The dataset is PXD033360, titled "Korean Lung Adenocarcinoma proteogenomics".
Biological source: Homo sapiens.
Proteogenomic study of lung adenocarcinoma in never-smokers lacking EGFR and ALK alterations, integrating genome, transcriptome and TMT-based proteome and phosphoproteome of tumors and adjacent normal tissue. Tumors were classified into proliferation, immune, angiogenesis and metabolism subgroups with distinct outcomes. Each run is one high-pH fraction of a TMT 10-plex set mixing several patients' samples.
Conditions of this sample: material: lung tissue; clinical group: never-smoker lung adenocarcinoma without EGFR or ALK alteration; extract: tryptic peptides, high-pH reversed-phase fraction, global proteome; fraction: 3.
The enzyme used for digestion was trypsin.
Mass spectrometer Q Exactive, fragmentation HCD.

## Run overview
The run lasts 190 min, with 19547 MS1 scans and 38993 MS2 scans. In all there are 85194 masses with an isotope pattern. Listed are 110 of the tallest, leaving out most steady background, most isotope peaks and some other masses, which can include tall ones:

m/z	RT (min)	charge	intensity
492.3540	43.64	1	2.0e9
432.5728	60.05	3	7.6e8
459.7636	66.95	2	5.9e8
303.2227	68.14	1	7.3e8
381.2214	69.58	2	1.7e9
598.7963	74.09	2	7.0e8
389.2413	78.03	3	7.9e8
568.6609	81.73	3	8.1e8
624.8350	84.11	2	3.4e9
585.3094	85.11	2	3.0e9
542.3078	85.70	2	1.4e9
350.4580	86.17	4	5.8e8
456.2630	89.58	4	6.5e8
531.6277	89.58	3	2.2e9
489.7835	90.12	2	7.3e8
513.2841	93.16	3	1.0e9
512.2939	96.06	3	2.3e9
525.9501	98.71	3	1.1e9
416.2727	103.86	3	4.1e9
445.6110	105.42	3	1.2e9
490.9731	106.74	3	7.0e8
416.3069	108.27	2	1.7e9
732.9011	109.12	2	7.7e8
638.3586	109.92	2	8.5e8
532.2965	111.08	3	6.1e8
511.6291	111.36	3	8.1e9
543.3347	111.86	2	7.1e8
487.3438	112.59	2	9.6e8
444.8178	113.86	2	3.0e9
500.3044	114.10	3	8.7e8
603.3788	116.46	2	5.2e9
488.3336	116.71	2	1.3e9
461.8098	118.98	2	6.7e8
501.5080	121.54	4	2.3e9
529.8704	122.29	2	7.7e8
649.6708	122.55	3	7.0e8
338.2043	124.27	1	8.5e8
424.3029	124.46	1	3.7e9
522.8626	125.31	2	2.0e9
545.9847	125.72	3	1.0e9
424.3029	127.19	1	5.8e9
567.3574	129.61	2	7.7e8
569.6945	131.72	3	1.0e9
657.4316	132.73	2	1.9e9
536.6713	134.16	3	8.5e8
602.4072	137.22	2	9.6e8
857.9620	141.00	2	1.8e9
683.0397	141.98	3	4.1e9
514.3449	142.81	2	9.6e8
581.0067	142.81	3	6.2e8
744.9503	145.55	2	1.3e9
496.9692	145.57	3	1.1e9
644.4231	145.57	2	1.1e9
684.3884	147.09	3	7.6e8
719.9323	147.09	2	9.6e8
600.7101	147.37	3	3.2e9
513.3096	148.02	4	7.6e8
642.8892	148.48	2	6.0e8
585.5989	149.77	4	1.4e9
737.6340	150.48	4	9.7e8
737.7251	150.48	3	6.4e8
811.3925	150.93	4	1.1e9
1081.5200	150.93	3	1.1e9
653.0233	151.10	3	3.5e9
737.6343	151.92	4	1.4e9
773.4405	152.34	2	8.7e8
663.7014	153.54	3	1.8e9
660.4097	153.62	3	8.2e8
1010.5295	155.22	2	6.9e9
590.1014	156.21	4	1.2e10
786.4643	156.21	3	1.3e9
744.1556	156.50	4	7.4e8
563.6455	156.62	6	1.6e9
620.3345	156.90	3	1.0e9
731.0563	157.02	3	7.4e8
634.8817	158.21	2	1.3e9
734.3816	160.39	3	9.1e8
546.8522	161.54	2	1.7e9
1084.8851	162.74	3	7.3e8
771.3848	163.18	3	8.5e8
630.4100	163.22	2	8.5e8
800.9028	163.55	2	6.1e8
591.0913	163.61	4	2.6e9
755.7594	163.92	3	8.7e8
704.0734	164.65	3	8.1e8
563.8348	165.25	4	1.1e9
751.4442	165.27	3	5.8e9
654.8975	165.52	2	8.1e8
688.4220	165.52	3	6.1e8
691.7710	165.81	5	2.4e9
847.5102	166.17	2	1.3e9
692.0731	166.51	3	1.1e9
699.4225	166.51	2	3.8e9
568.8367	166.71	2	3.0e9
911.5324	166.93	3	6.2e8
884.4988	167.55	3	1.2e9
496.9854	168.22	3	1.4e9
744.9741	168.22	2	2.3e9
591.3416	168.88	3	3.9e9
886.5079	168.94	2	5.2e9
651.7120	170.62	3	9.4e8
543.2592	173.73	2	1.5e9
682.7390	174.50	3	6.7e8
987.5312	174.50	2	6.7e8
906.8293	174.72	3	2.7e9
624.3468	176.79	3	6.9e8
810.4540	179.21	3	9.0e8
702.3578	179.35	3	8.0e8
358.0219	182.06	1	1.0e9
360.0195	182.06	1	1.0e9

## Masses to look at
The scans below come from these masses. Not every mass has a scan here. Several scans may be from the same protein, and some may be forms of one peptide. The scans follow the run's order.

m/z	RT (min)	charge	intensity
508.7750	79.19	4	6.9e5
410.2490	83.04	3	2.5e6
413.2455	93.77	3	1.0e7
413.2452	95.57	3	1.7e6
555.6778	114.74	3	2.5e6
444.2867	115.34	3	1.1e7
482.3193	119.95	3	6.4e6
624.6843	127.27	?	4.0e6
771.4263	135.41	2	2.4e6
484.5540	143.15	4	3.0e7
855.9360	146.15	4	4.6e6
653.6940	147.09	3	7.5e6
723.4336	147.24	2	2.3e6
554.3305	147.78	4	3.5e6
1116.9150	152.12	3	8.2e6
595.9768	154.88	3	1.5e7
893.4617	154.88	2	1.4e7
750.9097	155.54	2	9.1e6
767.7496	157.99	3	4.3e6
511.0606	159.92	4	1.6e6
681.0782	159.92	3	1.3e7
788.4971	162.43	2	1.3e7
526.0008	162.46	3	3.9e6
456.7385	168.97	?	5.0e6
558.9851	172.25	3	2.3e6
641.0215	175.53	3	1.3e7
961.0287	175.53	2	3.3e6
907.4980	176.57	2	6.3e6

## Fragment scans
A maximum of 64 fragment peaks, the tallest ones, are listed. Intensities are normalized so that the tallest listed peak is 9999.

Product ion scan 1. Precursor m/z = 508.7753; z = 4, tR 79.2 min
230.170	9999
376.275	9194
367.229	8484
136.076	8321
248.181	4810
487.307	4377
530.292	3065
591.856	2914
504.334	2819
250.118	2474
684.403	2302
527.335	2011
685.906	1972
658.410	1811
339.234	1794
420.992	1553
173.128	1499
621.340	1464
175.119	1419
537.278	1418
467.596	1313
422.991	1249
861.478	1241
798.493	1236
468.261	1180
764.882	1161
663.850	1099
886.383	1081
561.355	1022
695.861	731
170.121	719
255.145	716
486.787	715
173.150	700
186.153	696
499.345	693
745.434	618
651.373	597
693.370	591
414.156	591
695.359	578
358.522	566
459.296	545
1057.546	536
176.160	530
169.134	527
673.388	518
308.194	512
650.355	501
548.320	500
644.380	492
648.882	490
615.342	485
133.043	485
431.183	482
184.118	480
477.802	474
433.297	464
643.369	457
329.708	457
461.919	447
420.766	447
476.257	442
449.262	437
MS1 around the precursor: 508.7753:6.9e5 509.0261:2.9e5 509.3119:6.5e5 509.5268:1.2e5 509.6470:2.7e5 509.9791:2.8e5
Assignments:
133.04	Imm-C(cam)
136.08	Imm-Y
184.12	b1++
230.17	cleaved tag
339.23	a1
358.52	b6+++
367.23	b1
376.28	y1
431.18	internal-C(cam)NR
487.31	y2-NH3
504.33	y2
530.29	b2
537.28	b6++
615.34	y9++
663.85	b9++
695.36	y10++
695.86	y10++ iso1
764.88	b11++
Candidate peptides:
1) (tmt)-HYLC(cam)NRPVGSDQK(tmt) (99%)

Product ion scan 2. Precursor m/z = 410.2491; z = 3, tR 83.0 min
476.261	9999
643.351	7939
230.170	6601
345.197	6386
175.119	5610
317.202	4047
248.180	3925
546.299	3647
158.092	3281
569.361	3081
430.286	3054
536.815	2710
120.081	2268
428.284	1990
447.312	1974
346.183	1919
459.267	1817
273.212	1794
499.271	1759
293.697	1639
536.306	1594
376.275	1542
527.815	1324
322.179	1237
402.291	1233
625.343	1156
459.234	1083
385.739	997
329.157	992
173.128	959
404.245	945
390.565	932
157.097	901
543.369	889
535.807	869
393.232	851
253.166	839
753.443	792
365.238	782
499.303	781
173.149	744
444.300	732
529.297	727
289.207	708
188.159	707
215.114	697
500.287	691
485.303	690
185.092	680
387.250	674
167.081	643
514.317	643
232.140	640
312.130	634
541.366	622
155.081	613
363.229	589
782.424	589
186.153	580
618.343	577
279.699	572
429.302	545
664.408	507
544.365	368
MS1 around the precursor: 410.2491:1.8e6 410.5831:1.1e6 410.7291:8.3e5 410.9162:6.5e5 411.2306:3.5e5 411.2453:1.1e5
Assignments:
157.10	internal-PS-CO
158.09	y1-NH3
167.08	internal-PS-H2O
175.12	y1
185.09	internal-PS
215.11	y2-NH3
230.17	cleaved tag
232.14	y2
289.21	a1
293.70	b3++
317.20	b1
322.18	y6++
329.16	y3-NH3
346.18	y3
385.74	b5++
402.29	a2
404.25	p-H2O+++
430.29	b2
459.27	y4
499.30	b7++
527.82	b8++
546.30	y5
569.36	b3-NH3
625.34	y6-H2O
643.35	y6
753.44	b5-NH3
782.42	y7-NH3
Candidate peptides:
1) (tmt)-SLRPSLNGR (99%)

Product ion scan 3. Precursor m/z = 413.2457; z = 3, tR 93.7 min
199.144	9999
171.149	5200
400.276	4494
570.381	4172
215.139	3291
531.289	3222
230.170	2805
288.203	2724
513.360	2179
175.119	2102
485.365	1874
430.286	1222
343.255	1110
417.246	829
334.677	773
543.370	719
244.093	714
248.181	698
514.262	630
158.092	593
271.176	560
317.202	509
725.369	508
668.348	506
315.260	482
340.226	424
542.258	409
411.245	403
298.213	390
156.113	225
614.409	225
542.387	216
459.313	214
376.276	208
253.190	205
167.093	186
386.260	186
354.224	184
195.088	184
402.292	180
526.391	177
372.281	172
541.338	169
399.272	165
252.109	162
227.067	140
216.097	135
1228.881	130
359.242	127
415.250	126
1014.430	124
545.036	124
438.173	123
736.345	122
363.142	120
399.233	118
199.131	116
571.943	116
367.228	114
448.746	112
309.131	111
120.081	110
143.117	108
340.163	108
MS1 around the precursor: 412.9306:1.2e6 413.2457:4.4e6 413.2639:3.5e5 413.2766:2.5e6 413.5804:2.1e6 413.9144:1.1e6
Assignments:
158.09	y1-NH3
167.09	internal-GH-CO
175.12	y1
195.09	internal-GH
216.10	internal-NQ(deam)-CO
230.17	cleaved tag
244.09	internal-NQ(deam)
252.11	internal-HN
271.18	y2-NH3
288.20	y2
309.13	internal-GHN
315.26	a1
334.68	y5++
343.26	b1
354.22	b5++
372.28	a2
399.23	y3-H2O
400.28	b2
411.25	b6++
417.25	y3
438.17	internal-GHNQ(deam)
485.37	a3
513.36	b3
514.26	y4-NH3
531.29	y4
542.39	a4
570.38	b4
668.35	y5
725.37	y6
Candidate peptides:
1) (tmt)-LGLGHNQ(deam)IR (99%)

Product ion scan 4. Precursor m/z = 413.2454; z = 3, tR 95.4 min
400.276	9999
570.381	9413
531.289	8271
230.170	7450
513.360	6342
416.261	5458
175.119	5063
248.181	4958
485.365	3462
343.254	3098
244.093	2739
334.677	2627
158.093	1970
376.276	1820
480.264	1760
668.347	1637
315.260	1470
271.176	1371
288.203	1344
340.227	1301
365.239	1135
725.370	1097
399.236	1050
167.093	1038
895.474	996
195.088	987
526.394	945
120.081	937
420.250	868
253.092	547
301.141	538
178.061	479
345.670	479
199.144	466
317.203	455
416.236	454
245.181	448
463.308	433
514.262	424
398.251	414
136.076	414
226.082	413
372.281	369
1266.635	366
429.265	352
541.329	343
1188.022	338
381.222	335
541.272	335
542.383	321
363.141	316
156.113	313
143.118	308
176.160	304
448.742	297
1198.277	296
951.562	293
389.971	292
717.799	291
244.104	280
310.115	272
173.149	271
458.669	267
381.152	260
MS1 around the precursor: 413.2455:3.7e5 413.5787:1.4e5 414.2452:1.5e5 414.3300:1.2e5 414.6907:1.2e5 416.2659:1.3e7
Same precursor as scan 3, but 2 min later. A modification may sit on another residue here, which would move the fragments between the two sites. Shared peaks include that scan's b3, b4, y1, y2, y4, y5, y5++ and y6.
Assignments:
158.09	y1-NH3
167.09	internal-GH-CO
175.12	y1
195.09	internal-GH
230.17	cleaved tag
244.09	internal-N(deam)Q
253.09	internal-HN(deam)
271.18	y2-NH3
288.20	y2
310.12	internal-GHN(deam)
315.26	a1
334.68	y5++
343.25	b1
372.28	a2
381.15	internal-HN(deam)Q
398.25	y3-H2O
399.24	y3-NH3
400.28	b2
416.26	y3
485.37	a3
513.36	b3
514.26	y4-NH3
531.29	y4
542.38	a4
570.38	b4
668.35	y5
725.37	y6
895.47	y8
Candidate peptides:
1) (tmt)-LGLGHN(deam)QIR (99%)

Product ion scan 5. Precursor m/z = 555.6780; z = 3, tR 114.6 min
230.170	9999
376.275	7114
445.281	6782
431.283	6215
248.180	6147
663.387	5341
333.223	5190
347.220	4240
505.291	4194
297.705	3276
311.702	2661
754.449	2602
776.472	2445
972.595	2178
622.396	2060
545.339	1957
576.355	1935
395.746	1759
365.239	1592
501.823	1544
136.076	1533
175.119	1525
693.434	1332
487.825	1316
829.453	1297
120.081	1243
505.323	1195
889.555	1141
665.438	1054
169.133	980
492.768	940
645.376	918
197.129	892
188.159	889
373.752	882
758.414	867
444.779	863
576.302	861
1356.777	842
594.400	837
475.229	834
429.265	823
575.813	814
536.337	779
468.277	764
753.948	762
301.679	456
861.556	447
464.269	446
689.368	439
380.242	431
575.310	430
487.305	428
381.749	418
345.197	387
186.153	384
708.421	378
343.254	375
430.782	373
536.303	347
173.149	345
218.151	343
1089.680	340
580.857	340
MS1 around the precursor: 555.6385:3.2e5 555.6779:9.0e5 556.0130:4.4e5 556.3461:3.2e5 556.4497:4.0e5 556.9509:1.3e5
Assignments:
136.08	Imm-Y
230.17	cleaved tag
343.25	b1
376.28	y1
445.28	b5++
501.82	b6++
536.34	b7-H2O++
545.34	b7++
576.36	y3
645.38	b9++
663.39	y4
776.47	y5
861.56	a5
889.56	b5
1089.68	b7
Candidate peptides:
1) (tmt)-LNYLRISEAK(tmt) (50%)
2) (tmt)-LNYLRISAEK(tmt) (20%)
3) other (30%)

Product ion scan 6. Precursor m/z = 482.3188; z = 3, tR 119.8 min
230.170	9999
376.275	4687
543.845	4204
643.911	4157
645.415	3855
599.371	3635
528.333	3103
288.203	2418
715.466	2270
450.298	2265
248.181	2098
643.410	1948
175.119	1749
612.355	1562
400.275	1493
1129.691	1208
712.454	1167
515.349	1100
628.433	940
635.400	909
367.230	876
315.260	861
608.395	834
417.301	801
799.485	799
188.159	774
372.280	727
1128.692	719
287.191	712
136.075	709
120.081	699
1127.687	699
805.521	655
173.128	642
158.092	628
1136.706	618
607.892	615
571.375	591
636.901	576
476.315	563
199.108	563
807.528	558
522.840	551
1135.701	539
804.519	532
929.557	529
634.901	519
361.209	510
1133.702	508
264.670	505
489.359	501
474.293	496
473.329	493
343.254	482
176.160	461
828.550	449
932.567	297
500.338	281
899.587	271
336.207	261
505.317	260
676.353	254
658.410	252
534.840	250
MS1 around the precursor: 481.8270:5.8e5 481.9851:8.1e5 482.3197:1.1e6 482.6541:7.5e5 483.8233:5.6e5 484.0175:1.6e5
Assignments:
230.17	cleaved tag
287.19	b1
372.28	a2
376.28	y1
400.28	b2
450.30	y6-NH3++
500.34	a3
515.35	y2-NH3
522.84	y7++
528.33	b3
534.84	b8++
571.38	a4
599.37	b4
628.43	y3-NH3
712.45	b5
715.47	y4-NH3
799.49	b6
828.55	y5-NH3
899.59	y6-NH3
Candidate peptides:
1) (tmt)-GLQALSLRK(tmt) via the M+1 peak (99%)

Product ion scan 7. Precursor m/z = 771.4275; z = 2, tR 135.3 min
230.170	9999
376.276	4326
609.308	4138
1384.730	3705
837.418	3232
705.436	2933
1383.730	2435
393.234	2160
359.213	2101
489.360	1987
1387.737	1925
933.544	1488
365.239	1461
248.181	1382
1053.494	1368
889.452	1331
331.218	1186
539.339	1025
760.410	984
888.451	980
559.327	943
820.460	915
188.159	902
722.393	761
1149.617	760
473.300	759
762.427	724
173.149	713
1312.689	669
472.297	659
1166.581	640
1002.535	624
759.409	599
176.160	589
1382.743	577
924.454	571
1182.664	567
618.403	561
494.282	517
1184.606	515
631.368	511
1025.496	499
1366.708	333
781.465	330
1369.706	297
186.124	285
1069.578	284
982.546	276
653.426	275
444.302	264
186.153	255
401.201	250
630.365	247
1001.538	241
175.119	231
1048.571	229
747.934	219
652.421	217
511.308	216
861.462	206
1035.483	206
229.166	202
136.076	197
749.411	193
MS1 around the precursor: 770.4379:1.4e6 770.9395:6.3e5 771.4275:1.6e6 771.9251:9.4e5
Assignments:
136.08	Imm-Y
230.17	cleaved tag
365.24	a1
376.28	y1
393.23	b1
489.36	y2
494.28	b2
609.31	b3
618.40	y3
705.44	y4
722.39	b4
762.43	p-H2O++
820.46	y5
837.42	b5
924.45	b6
933.54	y6
1025.50	a7
1035.48	b7-H2O
1048.57	y7
1053.49	b7
1149.62	y8
1166.58	b8
Candidate peptides:
1) (tmt)-YTDLDSELK(tmt) (99%)
Looks chimeric with: (tmt)-ELSAEELYK(tmt), charge 2, m/z 770.44; its peaks: b2 472.30, y2 539.34, b3 559.33, b4 630.37, y3 652.42, b5 759.41, y4 781.47, b6 888.45, b7 1001.54

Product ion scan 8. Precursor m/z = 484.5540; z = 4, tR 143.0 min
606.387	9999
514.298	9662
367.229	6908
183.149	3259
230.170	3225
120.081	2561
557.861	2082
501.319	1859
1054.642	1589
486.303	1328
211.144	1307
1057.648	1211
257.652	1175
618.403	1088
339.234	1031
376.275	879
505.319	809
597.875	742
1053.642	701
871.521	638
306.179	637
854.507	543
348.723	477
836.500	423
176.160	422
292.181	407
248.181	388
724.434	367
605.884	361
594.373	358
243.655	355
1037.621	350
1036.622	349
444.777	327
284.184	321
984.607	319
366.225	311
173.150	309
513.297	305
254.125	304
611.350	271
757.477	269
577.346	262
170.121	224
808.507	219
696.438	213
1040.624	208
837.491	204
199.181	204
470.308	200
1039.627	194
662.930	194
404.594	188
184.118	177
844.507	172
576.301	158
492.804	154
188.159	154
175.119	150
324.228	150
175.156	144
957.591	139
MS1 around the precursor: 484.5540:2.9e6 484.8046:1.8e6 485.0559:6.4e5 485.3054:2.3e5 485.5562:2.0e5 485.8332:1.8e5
Assignments:
120.08	Imm-F
183.15	internal-PI-CO
184.12	b1++
211.14	internal-PI
230.17	cleaved tag
257.65	b2++
306.18	b3++
324.23	internal-IPL
339.23	a1
367.23	b1
376.28	y1
404.59	y8+++
444.78	y5++
486.30	a2
492.80	y6-NH3++
501.32	y6++
505.32	y2
514.30	b2
557.86	y7++
594.37	internal-PLINR
597.88	y8-NH3++
606.39	y8++
611.35	b3
618.40	y3
662.93	y9++
696.44	a4
724.43	b4
757.48	y4-NH3
871.52	y5-NH3
984.61	y6-NH3
Candidate peptides:
1) (tmt)-HFPIPLINRLEK(tmt) (99%)

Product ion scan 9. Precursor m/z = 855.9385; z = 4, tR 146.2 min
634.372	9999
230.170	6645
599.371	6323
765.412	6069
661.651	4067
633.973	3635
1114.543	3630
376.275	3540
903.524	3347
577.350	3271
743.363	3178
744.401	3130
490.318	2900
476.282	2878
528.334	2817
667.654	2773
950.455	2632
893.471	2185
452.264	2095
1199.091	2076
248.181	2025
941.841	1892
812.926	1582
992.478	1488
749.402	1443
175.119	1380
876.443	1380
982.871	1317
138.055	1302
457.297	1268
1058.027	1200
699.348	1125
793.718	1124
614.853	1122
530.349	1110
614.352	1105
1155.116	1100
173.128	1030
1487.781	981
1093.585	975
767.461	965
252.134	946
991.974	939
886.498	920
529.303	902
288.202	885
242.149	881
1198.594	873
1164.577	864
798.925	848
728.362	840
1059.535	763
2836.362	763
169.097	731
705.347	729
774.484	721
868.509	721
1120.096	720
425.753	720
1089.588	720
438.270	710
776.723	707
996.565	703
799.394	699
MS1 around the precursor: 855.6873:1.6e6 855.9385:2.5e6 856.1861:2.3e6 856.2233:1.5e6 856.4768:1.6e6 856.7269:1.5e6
Assignments:
230.17	cleaved tag
242.15	internal-QI
376.28	y1
452.26	b5++
490.32	y2
529.30	b7++
577.35	y3
614.35	b9++
614.85	b9++ iso1
633.97	b14+++
634.37	y4
667.65	b15+++
705.35	b16+++
743.36	b17+++
744.40	b11++
765.41	y5
774.48	b4
812.93	b12++
876.44	y6-NH3
886.50	b5-NH3
893.47	y6
903.52	b5
950.46	b14++
991.97	b15-H2O++
992.48	b15-H2O++ iso1
1093.59	y8
1114.54	b17++
1198.59	b19-H2O++
1199.09	b19-H2O++ iso1
1487.78	b11
Candidate peptides:
1) (tmt)-RQIFEPGLGMEHC(cam)DTLNVSLQMGSNK(tmt) via the M+1 peak (99%)

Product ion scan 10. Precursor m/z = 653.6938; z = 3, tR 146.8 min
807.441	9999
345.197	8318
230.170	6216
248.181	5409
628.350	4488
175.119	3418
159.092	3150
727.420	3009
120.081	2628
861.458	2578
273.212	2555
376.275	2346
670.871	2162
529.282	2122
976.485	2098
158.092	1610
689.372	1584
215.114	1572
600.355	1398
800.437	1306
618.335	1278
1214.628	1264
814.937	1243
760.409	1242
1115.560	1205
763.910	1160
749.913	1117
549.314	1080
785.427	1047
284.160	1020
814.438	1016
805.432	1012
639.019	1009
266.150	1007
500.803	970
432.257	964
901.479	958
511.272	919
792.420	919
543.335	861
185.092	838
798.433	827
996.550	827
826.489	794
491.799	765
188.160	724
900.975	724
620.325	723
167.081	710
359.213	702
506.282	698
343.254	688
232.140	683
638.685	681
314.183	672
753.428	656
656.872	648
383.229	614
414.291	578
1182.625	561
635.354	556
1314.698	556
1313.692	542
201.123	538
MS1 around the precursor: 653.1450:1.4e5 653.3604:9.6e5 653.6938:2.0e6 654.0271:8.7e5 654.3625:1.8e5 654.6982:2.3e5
Assignments:
158.09	y1-NH3
159.09	Imm-W
167.08	internal-PS-H2O
175.12	y1
185.09	internal-PS
201.12	internal-TV
215.11	y2-NH3
230.17	cleaved tag
232.14	y2
266.15	internal-PSV-H2O
284.16	internal-PSV
314.18	y3-NH3
345.20	b1
383.23	internal-PSVV
432.26	y4
491.80	b7++
506.28	y14+++
511.27	b3-H2O
529.28	b3
549.31	b8++
600.36	a4
618.34	y5
628.35	b4
635.35	b10++
670.87	b11++
689.37	y6
727.42	b5
749.91	y14-H2O++
760.41	y7
763.91	b12++
798.43	y15-H2O++
805.43	b13-H2O++
807.44	y15++
814.44	b13++
814.94	b13++ iso1
826.49	b6
861.46	y8
976.49	y9
1115.56	y10-NH3
1214.63	y11-NH3
1313.69	y12-NH3
1314.70	y12-NH3 iso1
Candidate peptides:
1) (tmt)-DPSVVVRDTAAWTVGR via the M+1 peak (99%)

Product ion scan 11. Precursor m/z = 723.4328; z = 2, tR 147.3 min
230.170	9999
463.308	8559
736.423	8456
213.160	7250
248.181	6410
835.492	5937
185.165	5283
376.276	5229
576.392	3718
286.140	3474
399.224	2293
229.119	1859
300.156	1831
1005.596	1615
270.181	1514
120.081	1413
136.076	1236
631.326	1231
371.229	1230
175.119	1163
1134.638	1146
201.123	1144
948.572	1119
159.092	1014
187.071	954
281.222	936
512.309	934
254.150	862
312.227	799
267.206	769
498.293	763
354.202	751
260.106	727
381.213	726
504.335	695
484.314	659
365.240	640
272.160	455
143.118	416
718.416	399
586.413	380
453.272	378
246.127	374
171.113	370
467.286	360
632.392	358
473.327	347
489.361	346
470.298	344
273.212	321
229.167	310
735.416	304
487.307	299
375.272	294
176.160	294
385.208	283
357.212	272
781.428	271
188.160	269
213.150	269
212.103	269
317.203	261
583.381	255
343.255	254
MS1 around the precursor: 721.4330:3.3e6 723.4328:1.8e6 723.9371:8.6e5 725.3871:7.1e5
Assignments:
143.12	internal-GI-CO
171.11	internal-GI
185.17	a2
187.07	internal-EG
201.12	internal-IS
213.16	b2
229.12	internal-VE
230.17	cleaved tag
260.11	internal-VC(cam)
270.18	internal-GIV
286.14	internal-VEG
300.16	internal-EGI
312.23	b3
376.28	y1
399.22	internal-LVEG
463.31	y2
470.30	a5
498.29	b5
576.39	y3
718.42	y4-H2O
736.42	y4
835.49	y5
948.57	y6
1005.60	y7
1134.64	y8
Candidate peptides:
1) VLVEGIVC(cam)ISK(tmt) (99%)

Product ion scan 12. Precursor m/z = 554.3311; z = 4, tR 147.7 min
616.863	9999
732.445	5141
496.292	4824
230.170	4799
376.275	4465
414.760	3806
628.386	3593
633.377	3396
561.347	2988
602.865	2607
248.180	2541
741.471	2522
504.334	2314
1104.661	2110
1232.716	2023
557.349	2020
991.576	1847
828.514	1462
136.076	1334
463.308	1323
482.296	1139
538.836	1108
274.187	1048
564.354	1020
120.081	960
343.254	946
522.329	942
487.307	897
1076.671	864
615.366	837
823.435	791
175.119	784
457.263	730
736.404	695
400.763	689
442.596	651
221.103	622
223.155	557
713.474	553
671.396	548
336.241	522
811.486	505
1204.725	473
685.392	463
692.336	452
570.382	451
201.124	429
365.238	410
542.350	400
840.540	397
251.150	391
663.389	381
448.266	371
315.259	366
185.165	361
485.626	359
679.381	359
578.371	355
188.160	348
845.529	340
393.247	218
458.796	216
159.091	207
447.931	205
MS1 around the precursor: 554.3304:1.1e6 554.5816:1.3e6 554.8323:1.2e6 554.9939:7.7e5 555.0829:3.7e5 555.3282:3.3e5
Assignments:
136.08	Imm-Y
201.12	internal-TV
223.16	internal-HI-CO
230.17	cleaved tag
251.15	internal-HI
376.28	y1
414.76	b5++
457.26	b9+++
487.31	y2-NH3
496.29	b6++
504.33	y2
615.37	y3-H2O
616.86	b8++
633.38	y3
685.39	b9++
732.45	y4
811.49	b5-NH3
828.51	b5
845.53	y5
991.58	b6
1076.67	a7
1104.66	b7
1204.73	a8
1232.72	b8
Candidate peptides:
1) (tmt)-RITVEYLQHIVEQK(tmt) (98%)

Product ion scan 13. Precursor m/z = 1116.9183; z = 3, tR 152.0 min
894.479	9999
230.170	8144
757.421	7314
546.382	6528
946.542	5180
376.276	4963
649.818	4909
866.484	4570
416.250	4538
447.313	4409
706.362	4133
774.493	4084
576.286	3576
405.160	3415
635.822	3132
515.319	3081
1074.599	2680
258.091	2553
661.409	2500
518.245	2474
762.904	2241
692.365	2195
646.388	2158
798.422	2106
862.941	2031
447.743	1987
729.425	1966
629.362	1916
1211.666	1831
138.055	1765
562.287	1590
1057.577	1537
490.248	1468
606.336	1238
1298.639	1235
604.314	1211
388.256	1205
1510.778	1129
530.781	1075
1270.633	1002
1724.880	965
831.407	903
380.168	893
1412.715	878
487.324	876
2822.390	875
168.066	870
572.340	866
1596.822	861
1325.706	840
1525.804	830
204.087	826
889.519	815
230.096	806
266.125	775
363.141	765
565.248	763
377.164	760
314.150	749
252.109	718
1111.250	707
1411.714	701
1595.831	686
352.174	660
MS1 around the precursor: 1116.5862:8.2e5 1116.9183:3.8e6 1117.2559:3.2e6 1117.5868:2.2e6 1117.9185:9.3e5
Assignments:
230.10	internal-PC(cam)-CO
230.17	cleaved tag
252.11	internal-NH
258.09	internal-PC(cam)
266.13	internal-QH
376.28	y1
380.17	internal-QNH
388.26	a1
405.16	internal-PC(cam)F
416.25	b1
447.31	y2
447.74	b6++
487.32	a2
515.32	b2
518.25	internal-PC(cam)FI
546.38	y3
572.34	b3
576.29	b8++
606.34	y9++
629.36	b4
649.82	b9++
661.41	y4
706.36	b10++
729.43	a5
757.42	b5
762.90	b11++
774.49	y5
798.42	b12++
862.94	b13++
866.48	a6
889.52	y6
894.48	b6
946.54	y7
1057.58	y8-NH3
1074.60	y8
1211.67	y9
1270.63	a9
1298.64	b9
1325.71	y10
1411.71	b10
1412.72	b10 iso1
1510.78	y12
1595.83	b12
1596.82	b12 iso1
1724.88	b13
Candidate peptides:
1) (tmt)-WVGGQHPC(cam)FIIAEIGQNHQGDLDVAK(tmt) via the M+1 peak (99%)

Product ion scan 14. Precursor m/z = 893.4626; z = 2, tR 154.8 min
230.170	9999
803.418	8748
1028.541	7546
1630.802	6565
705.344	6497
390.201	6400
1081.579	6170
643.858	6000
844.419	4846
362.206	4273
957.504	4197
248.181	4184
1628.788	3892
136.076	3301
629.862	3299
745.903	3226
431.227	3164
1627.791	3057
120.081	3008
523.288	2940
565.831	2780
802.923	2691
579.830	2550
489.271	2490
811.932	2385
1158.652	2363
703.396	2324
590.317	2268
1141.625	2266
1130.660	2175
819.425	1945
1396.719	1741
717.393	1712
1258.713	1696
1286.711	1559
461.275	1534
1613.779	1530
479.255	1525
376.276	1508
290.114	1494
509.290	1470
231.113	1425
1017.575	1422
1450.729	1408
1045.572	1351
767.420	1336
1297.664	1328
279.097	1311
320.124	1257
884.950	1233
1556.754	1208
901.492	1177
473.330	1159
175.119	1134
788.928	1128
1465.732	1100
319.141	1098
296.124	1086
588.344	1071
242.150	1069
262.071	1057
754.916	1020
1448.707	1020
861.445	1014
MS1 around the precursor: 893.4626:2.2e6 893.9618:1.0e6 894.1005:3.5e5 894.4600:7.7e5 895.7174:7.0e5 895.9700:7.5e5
Assignments:
120.08	Imm-F
136.08	Imm-Y
230.17	cleaved tag
242.15	internal-IQ
279.10	y2-NH3
296.12	y2
319.14	internal-FGN
362.21	a1
390.20	b1
461.28	a2
479.26	b6-NH3++
489.27	b2
523.29	b7++
579.83	b8++
590.32	b3
643.86	b9++
705.34	b4
717.39	b10++
745.90	b11++
802.92	b12++
844.42	b5-NH3
861.45	b5
884.95	p-NH3++
957.50	b6-NH3
1017.58	a7
1028.54	b7-NH3
1045.57	b7
1081.58	y9
1130.66	a8
1141.63	b8-NH3
1158.65	b8
1258.71	a9
1286.71	b9
1297.66	y11
1396.72	y12
Candidate peptides:
1) (tmt)-C(cam)VTDRLAIQFGNY (99%)

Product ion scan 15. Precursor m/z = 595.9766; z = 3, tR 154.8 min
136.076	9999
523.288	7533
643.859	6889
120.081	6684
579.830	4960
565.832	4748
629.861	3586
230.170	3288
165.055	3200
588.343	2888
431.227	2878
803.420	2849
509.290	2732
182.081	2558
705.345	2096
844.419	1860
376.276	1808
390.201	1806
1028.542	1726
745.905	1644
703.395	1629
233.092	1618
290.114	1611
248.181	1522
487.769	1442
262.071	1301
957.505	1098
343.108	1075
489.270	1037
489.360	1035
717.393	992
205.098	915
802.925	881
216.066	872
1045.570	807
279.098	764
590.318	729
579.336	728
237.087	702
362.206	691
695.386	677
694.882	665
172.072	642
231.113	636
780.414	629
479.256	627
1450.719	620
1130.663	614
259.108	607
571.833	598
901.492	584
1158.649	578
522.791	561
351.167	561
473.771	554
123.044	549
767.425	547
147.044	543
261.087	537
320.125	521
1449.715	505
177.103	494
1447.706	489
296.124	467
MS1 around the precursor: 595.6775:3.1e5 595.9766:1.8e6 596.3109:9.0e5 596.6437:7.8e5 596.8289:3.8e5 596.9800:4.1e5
Same neutral mass as scan 14, in a different charge state and at about the same time. The peaks in common include that scan's b7++, b8, b8++, b9++, b10++, b11++, b12++ and y2.
Assignments:
120.08	Imm-F
136.08	Imm-Y
172.07	internal-GN
177.10	internal-FG-CO
182.08	y1
205.10	internal-FG
230.17	cleaved tag
279.10	y2-NH3
296.12	y2
362.21	a1
390.20	b1
431.23	b5++
479.26	b6-NH3++
487.77	b6++
489.27	b2
523.29	b7++
579.83	b8++
590.32	b3
643.86	b9++
705.35	b4
717.39	b10++
745.91	b11++
802.93	b12++
844.42	b5-NH3
957.51	b6-NH3
1028.54	b7-NH3
1045.57	b7
1130.66	a8
1158.65	b8
Candidate peptides:
1) (tmt)-C(cam)VTDRLAIQFGNY (99%)

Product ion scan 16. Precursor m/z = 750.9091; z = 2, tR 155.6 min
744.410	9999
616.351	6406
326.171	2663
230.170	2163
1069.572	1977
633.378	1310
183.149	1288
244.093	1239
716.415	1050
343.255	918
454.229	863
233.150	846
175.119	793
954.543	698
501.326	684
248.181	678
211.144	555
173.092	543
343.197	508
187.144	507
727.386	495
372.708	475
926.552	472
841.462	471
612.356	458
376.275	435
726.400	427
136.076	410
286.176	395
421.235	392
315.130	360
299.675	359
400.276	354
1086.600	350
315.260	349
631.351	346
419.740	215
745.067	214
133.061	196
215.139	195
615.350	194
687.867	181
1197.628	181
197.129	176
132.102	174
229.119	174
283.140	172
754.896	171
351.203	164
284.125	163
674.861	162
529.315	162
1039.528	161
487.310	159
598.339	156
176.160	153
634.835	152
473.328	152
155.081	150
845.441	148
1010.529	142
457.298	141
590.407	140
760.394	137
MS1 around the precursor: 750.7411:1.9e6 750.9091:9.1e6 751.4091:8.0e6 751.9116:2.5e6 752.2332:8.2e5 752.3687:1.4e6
Assignments:
132.10	y1
155.08	internal-AT-H2O
173.09	internal-AT
183.15	internal-PL-CO
211.14	internal-PL
215.14	y2-H2O
229.12	internal-LD
230.17	cleaved tag
233.15	y2
244.09	internal-DQ
286.18	y3-H2O
315.13	internal-DQA
315.26	a1
326.17	internal-PLD
343.26	b1
400.28	b2
454.23	internal-DQPL
473.33	a3
501.33	b3
598.34	b4-H2O
616.35	b4
716.42	a5
726.40	b5-H2O
727.39	b5-NH3
744.41	b5
841.46	b6
926.55	a7
954.54	b7
1069.57	b8
1197.63	b9
Candidate peptides:
1) (tmt)-LGTDQPLDQATI (99%)

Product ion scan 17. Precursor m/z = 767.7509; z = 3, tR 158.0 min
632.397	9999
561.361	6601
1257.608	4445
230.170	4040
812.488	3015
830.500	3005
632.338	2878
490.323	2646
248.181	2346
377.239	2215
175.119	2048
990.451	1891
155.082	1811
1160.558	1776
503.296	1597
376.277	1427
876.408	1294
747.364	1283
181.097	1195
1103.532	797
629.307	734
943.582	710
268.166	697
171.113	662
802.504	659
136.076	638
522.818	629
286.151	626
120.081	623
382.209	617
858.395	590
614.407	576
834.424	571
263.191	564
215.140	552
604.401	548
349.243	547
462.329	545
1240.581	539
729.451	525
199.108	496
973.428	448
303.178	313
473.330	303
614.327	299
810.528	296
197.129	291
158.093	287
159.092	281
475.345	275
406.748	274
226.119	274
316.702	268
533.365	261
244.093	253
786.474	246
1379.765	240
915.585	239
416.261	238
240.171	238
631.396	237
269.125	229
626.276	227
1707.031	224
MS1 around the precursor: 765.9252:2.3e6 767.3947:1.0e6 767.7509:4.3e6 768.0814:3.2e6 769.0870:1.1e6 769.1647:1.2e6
Assignments:
120.08	Imm-F
155.08	internal-PG
158.09	y1-NH3
171.11	internal-GL
175.12	y1
181.10	internal-PT-H2O
197.13	internal-TI-H2O
199.11	internal-PT
215.14	internal-TI
230.17	cleaved tag
244.09	internal-NE
268.17	internal-PGL
286.15	y2-NH3
303.18	y2
349.24	a1
377.24	b1
382.21	internal-PGLN
416.26	y3
462.33	a2
490.32	b2
503.30	y4
533.37	a3
561.36	b3
604.40	a4
614.33	y5-H2O
626.28	internal-PGLNED
629.31	y11++
632.34	y5
632.40	b4
729.45	b5
747.36	y6
802.50	a6
812.49	b6-H2O
830.50	b6
858.40	y7-H2O
876.41	y7
915.59	a7
943.58	b7
973.43	y8-NH3
990.45	y8
1103.53	y9
1160.56	y10
1240.58	y11-NH3
1257.61	y11
Candidate peptides:
1) (tmt)-FIAAPTITPGLNEDESLQR (99%)

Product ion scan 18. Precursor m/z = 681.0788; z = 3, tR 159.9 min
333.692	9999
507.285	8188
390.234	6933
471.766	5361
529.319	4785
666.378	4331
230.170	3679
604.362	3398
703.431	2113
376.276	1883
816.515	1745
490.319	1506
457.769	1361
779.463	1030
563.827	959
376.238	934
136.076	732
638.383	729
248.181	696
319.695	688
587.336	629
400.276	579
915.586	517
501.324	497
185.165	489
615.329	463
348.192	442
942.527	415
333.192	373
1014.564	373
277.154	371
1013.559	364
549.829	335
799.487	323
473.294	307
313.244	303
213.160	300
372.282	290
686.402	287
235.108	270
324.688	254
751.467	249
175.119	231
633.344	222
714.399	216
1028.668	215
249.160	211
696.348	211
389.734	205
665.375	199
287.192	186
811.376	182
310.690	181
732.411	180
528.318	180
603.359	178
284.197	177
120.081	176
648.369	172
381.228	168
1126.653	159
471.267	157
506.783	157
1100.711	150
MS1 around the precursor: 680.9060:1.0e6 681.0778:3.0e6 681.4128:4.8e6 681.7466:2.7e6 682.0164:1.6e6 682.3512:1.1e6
Assignments:
136.08	Imm-Y
185.17	internal-LV-CO
213.16	internal-LV
230.17	cleaved tag
235.11	internal-YA
249.16	internal-LY-CO
277.15	internal-LY
284.20	internal-ALV
287.19	b1
324.69	b4-H2O++
333.69	b4++
348.19	internal-LYA
372.28	a2
376.28	y1
381.23	b5-H2O++
390.23	b5++
400.28	b2
471.77	b6++
473.29	y2-NH3
490.32	y2
501.32	a3
507.29	b7++
529.32	b3
563.83	b8++
587.34	y3-NH3
604.36	y3
638.38	a4
648.37	b4-H2O
666.38	b4
686.40	y4-NH3
703.43	y4
751.47	a5
779.46	b5
799.49	y5-NH3
816.52	y5
915.59	y6
942.53	b6
1013.56	b7
1014.56	b7 iso1
1028.67	y7
1126.65	b8
Candidate peptides:
1) (tmt)-GLQ(deam)HLYALVLVNNK(tmt) (99%)

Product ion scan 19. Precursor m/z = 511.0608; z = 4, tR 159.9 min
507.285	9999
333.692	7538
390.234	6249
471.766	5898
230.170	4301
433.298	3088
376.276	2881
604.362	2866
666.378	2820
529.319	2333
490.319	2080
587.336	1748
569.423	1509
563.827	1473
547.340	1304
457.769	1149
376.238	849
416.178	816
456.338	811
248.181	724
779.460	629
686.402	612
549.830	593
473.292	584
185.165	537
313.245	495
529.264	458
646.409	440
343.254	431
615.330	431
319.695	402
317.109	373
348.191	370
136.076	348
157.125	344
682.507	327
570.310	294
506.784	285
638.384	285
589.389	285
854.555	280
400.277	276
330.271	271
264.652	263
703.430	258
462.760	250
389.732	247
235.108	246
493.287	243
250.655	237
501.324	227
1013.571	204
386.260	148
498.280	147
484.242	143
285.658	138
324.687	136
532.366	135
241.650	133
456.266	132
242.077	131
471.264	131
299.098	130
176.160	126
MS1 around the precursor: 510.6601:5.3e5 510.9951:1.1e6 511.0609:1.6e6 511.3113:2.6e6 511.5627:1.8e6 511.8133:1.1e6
The same neutral mass as scan 18, in a different charge state and at about the same time. Recurring here: scan 18's b6++, b7, b7++, b8++, y1, y2, y3 and y4.
Assignments:
136.08	Imm-Y
230.17	cleaved tag
235.11	internal-YA
324.69	b4-H2O++
333.69	b4++
348.19	internal-LYA
376.28	y1
390.23	b5++
400.28	b2
462.76	b6-H2O++
471.77	b6++
473.29	y2-NH3
490.32	y2
498.28	b7-H2O++
501.32	a3
507.29	b7++
529.32	b3
563.83	b8++
587.34	y3-NH3
604.36	y3
638.38	a4
666.38	b4
686.40	y4-NH3
703.43	y4
779.46	b5
1013.57	b7
Candidate peptides:
1) (tmt)-GLQ(deam)HLYALVLVNNK(tmt) (98%)

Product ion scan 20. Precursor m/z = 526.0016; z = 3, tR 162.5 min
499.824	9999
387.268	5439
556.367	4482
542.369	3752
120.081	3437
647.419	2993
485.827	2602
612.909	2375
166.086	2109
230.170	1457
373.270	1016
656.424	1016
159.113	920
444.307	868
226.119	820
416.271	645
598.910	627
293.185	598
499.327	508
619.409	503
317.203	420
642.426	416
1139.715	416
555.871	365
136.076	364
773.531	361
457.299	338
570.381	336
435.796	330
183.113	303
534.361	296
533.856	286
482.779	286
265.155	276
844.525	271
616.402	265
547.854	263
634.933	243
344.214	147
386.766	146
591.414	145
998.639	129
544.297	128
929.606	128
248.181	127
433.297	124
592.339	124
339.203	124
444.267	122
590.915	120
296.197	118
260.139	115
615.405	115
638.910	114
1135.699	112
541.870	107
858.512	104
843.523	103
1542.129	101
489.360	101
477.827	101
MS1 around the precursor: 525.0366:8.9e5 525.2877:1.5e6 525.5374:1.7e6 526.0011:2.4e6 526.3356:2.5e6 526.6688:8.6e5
Assignments:
120.08	Imm-F
166.09	y1
226.12	internal-PQ
230.17	cleaved tag
265.16	y2
317.20	b1
339.20	internal-PQI
387.27	b3++
416.27	b2
435.80	b4++
499.82	b5++
547.85	b6-NH3++
556.37	b6++
612.91	b7++
647.42	b8-H2O++
656.42	b8++
773.53	b3
998.64	b5
Candidate peptides:
1) (tmt)-SVK(tmt)PQILSVF (99%)

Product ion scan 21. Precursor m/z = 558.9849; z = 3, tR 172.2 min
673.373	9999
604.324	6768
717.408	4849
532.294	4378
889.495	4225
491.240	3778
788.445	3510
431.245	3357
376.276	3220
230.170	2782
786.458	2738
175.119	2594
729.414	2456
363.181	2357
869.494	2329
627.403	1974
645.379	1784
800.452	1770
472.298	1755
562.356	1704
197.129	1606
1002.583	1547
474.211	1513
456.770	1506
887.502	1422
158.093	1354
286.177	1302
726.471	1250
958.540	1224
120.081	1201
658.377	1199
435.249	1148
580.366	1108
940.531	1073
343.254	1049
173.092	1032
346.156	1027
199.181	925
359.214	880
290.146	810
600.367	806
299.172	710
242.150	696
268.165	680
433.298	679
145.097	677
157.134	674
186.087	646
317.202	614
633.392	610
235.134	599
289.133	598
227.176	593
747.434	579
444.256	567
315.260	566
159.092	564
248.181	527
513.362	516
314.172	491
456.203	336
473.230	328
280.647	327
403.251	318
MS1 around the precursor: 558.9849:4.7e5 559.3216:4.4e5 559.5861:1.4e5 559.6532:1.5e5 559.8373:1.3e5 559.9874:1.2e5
Assignments:
145.10	internal-TA-CO
158.09	y1-NH3
173.09	internal-TA
175.12	y1
186.09	internal-QG
199.18	internal-IL-CO
227.18	internal-IL
230.17	cleaved tag
242.15	internal-IQ
268.17	internal-LTA-H2O
286.18	internal-LTA
289.13	y2-NH3
299.17	internal-IQG
317.20	b1
346.16	y3-NH3
363.18	y3
403.25	a2
431.25	b2
473.23	y4-H2O
474.21	y4-NH3
491.24	y4
532.29	a3
604.32	y5
645.38	a4
673.37	b4
717.41	y6
786.46	b5
788.45	y7
869.49	b6-H2O
887.50	b6
889.50	y8
940.53	b7-H2O
958.54	b7
1002.58	y9
Candidate peptides:
1) (tmt)-SNEILTAIIQGMR (99%)
Looks chimeric with: (tmt)-LLGNVLVC(cam)VLAHHFGK(tmt), charge 4, m/z 559.59; its peaks: y1 376.28, y2 433.30, b3 513.36, y3 580.37, b4 627.40, b5 726.47

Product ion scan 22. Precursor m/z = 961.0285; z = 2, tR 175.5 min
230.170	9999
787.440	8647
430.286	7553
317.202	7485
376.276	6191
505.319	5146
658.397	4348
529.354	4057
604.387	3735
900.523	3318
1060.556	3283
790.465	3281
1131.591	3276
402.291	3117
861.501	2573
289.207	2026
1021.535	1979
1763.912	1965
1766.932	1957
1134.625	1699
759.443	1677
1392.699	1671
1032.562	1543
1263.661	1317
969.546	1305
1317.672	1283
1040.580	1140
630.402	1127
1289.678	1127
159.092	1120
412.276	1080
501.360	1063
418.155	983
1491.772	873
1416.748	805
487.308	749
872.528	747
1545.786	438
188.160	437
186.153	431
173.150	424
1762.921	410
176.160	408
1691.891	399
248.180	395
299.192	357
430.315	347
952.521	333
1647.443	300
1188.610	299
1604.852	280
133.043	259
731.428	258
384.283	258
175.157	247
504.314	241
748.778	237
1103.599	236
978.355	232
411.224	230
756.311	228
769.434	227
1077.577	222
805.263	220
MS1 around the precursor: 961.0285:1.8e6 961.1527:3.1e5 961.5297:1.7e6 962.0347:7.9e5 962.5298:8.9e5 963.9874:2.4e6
Assignments:
133.04	Imm-C(cam)
159.09	Imm-W
230.17	cleaved tag
289.21	a1
317.20	b1
376.28	y1
402.29	a2
412.28	b2-H2O
418.16	internal-C(cam)AW
430.29	b2
487.31	y2-H2O
501.36	a3
505.32	y2
529.35	b3
604.39	y3
630.40	a4
658.40	b4
759.44	a5
769.43	b5-H2O
787.44	b5
790.47	y4
861.50	y5
872.53	a6
900.52	b6
952.52	p-NH3++
1021.54	y6
1032.56	a7
1060.56	b7
1103.60	a8
1131.59	b8
1134.63	y7
1263.66	y8
1289.68	a9
1317.67	b9
1392.70	y9
1416.75	b10
1491.77	y10
1545.79	b11
1604.85	y11
Candidate peptides:
1) (tmt)-SIVEELC(cam)AWVEK(tmt) (99%)

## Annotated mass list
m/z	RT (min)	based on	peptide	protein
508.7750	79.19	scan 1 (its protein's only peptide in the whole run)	(tmt)-HYLC(cam)NRPVGSDQK(tmt)	BLTP3B (rests on one peptide)
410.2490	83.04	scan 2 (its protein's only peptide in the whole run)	(tmt)-SLRPSLNGR	FILIP1L (rests on one peptide)
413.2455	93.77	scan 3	(tmt)-LGLGHNQ(deam)IR	BGN
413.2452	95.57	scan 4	(tmt)-LGLGHN(deam)QIR	BGN
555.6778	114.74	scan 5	(tmt)-LNYLRISEAK(tmt) (only a guess)	BGN, if the peptide is right
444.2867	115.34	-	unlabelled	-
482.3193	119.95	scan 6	(tmt)-GLQALSLRK(tmt) via the M+1 peak	RNF213
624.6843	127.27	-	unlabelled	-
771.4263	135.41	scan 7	(tmt)-YTDLDSELK(tmt)	RNF213
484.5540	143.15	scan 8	(tmt)-HFPIPLINRLEK(tmt)	RNF213
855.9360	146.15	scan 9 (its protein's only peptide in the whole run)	(tmt)-RQIFEPGLGMEHC(cam)DTLNVSLQMGSNK(tmt) via the M+1 peak	CNN1 (rests on one peptide)
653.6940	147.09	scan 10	(tmt)-DPSVVVRDTAAWTVGR via the M+1 peak	KPNB1
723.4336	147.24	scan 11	VLVEGIVC(cam)ISK(tmt)	RNF213
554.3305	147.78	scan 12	(tmt)-RITVEYLQHIVEQK(tmt)	RNF213
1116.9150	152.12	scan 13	(tmt)-WVGGQHPC(cam)FIIAEIGQNHQGDLDVAK(tmt) via the M+1 peak	NANS
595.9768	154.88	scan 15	(tmt)-C(cam)VTDRLAIQFGNY	BGN
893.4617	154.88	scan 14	(tmt)-C(cam)VTDRLAIQFGNY	BGN
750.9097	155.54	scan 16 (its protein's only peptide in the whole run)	(tmt)-LGTDQPLDQATI	CNN1 (rests on one peptide)
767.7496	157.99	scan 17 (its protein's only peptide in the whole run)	(tmt)-FIAAPTITPGLNEDESLQR	CASK (rests on one peptide)
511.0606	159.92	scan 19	(tmt)-GLQ(deam)HLYALVLVNNK(tmt)	BGN
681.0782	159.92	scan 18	(tmt)-GLQ(deam)HLYALVLVNNK(tmt)	BGN
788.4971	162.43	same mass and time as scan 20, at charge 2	(tmt)-SVK(tmt)PQILSVF	KPNB1
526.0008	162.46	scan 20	(tmt)-SVK(tmt)PQILSVF	KPNB1
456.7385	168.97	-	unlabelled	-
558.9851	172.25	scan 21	(tmt)-SNEILTAIIQGMR	KPNB1
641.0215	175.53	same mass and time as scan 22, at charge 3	(tmt)-SIVEELC(cam)AWVEK(tmt)	RNF213
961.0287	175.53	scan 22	(tmt)-SIVEELC(cam)AWVEK(tmt)	RNF213
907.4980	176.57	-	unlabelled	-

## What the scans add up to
- Scans 3, 4, 14, 15, 18 and 19: 3 peptides of Biglycan (BGN, P21810). These scans cover residues 112-125, 258-266 and 354-366 of its 368 residues. Scan 5 may belong here too.
- Scans 6, 7, 8, 11, 12 and 22: 6 peptides of E3 ubiquitin-protein ligase RNF213 (RNF213, Q63HN8). These scans cover residues 431-441, 1314-1322, 1417-1425, 3160-3171, 3186-3197 and 4746-4759 of its 5207 residues.
- Scans 9 and 16: 2 peptides of Calponin-1 (CNN1, P51911). These scans cover residues 193-204 and 226-251 of its 297 residues.
- Scans 10, 20 and 21: 3 peptides of Importin subunit beta-1 (KPNB1, Q14974). These scans cover residues 170-182, 419-434 and 708-717 of its 876 residues.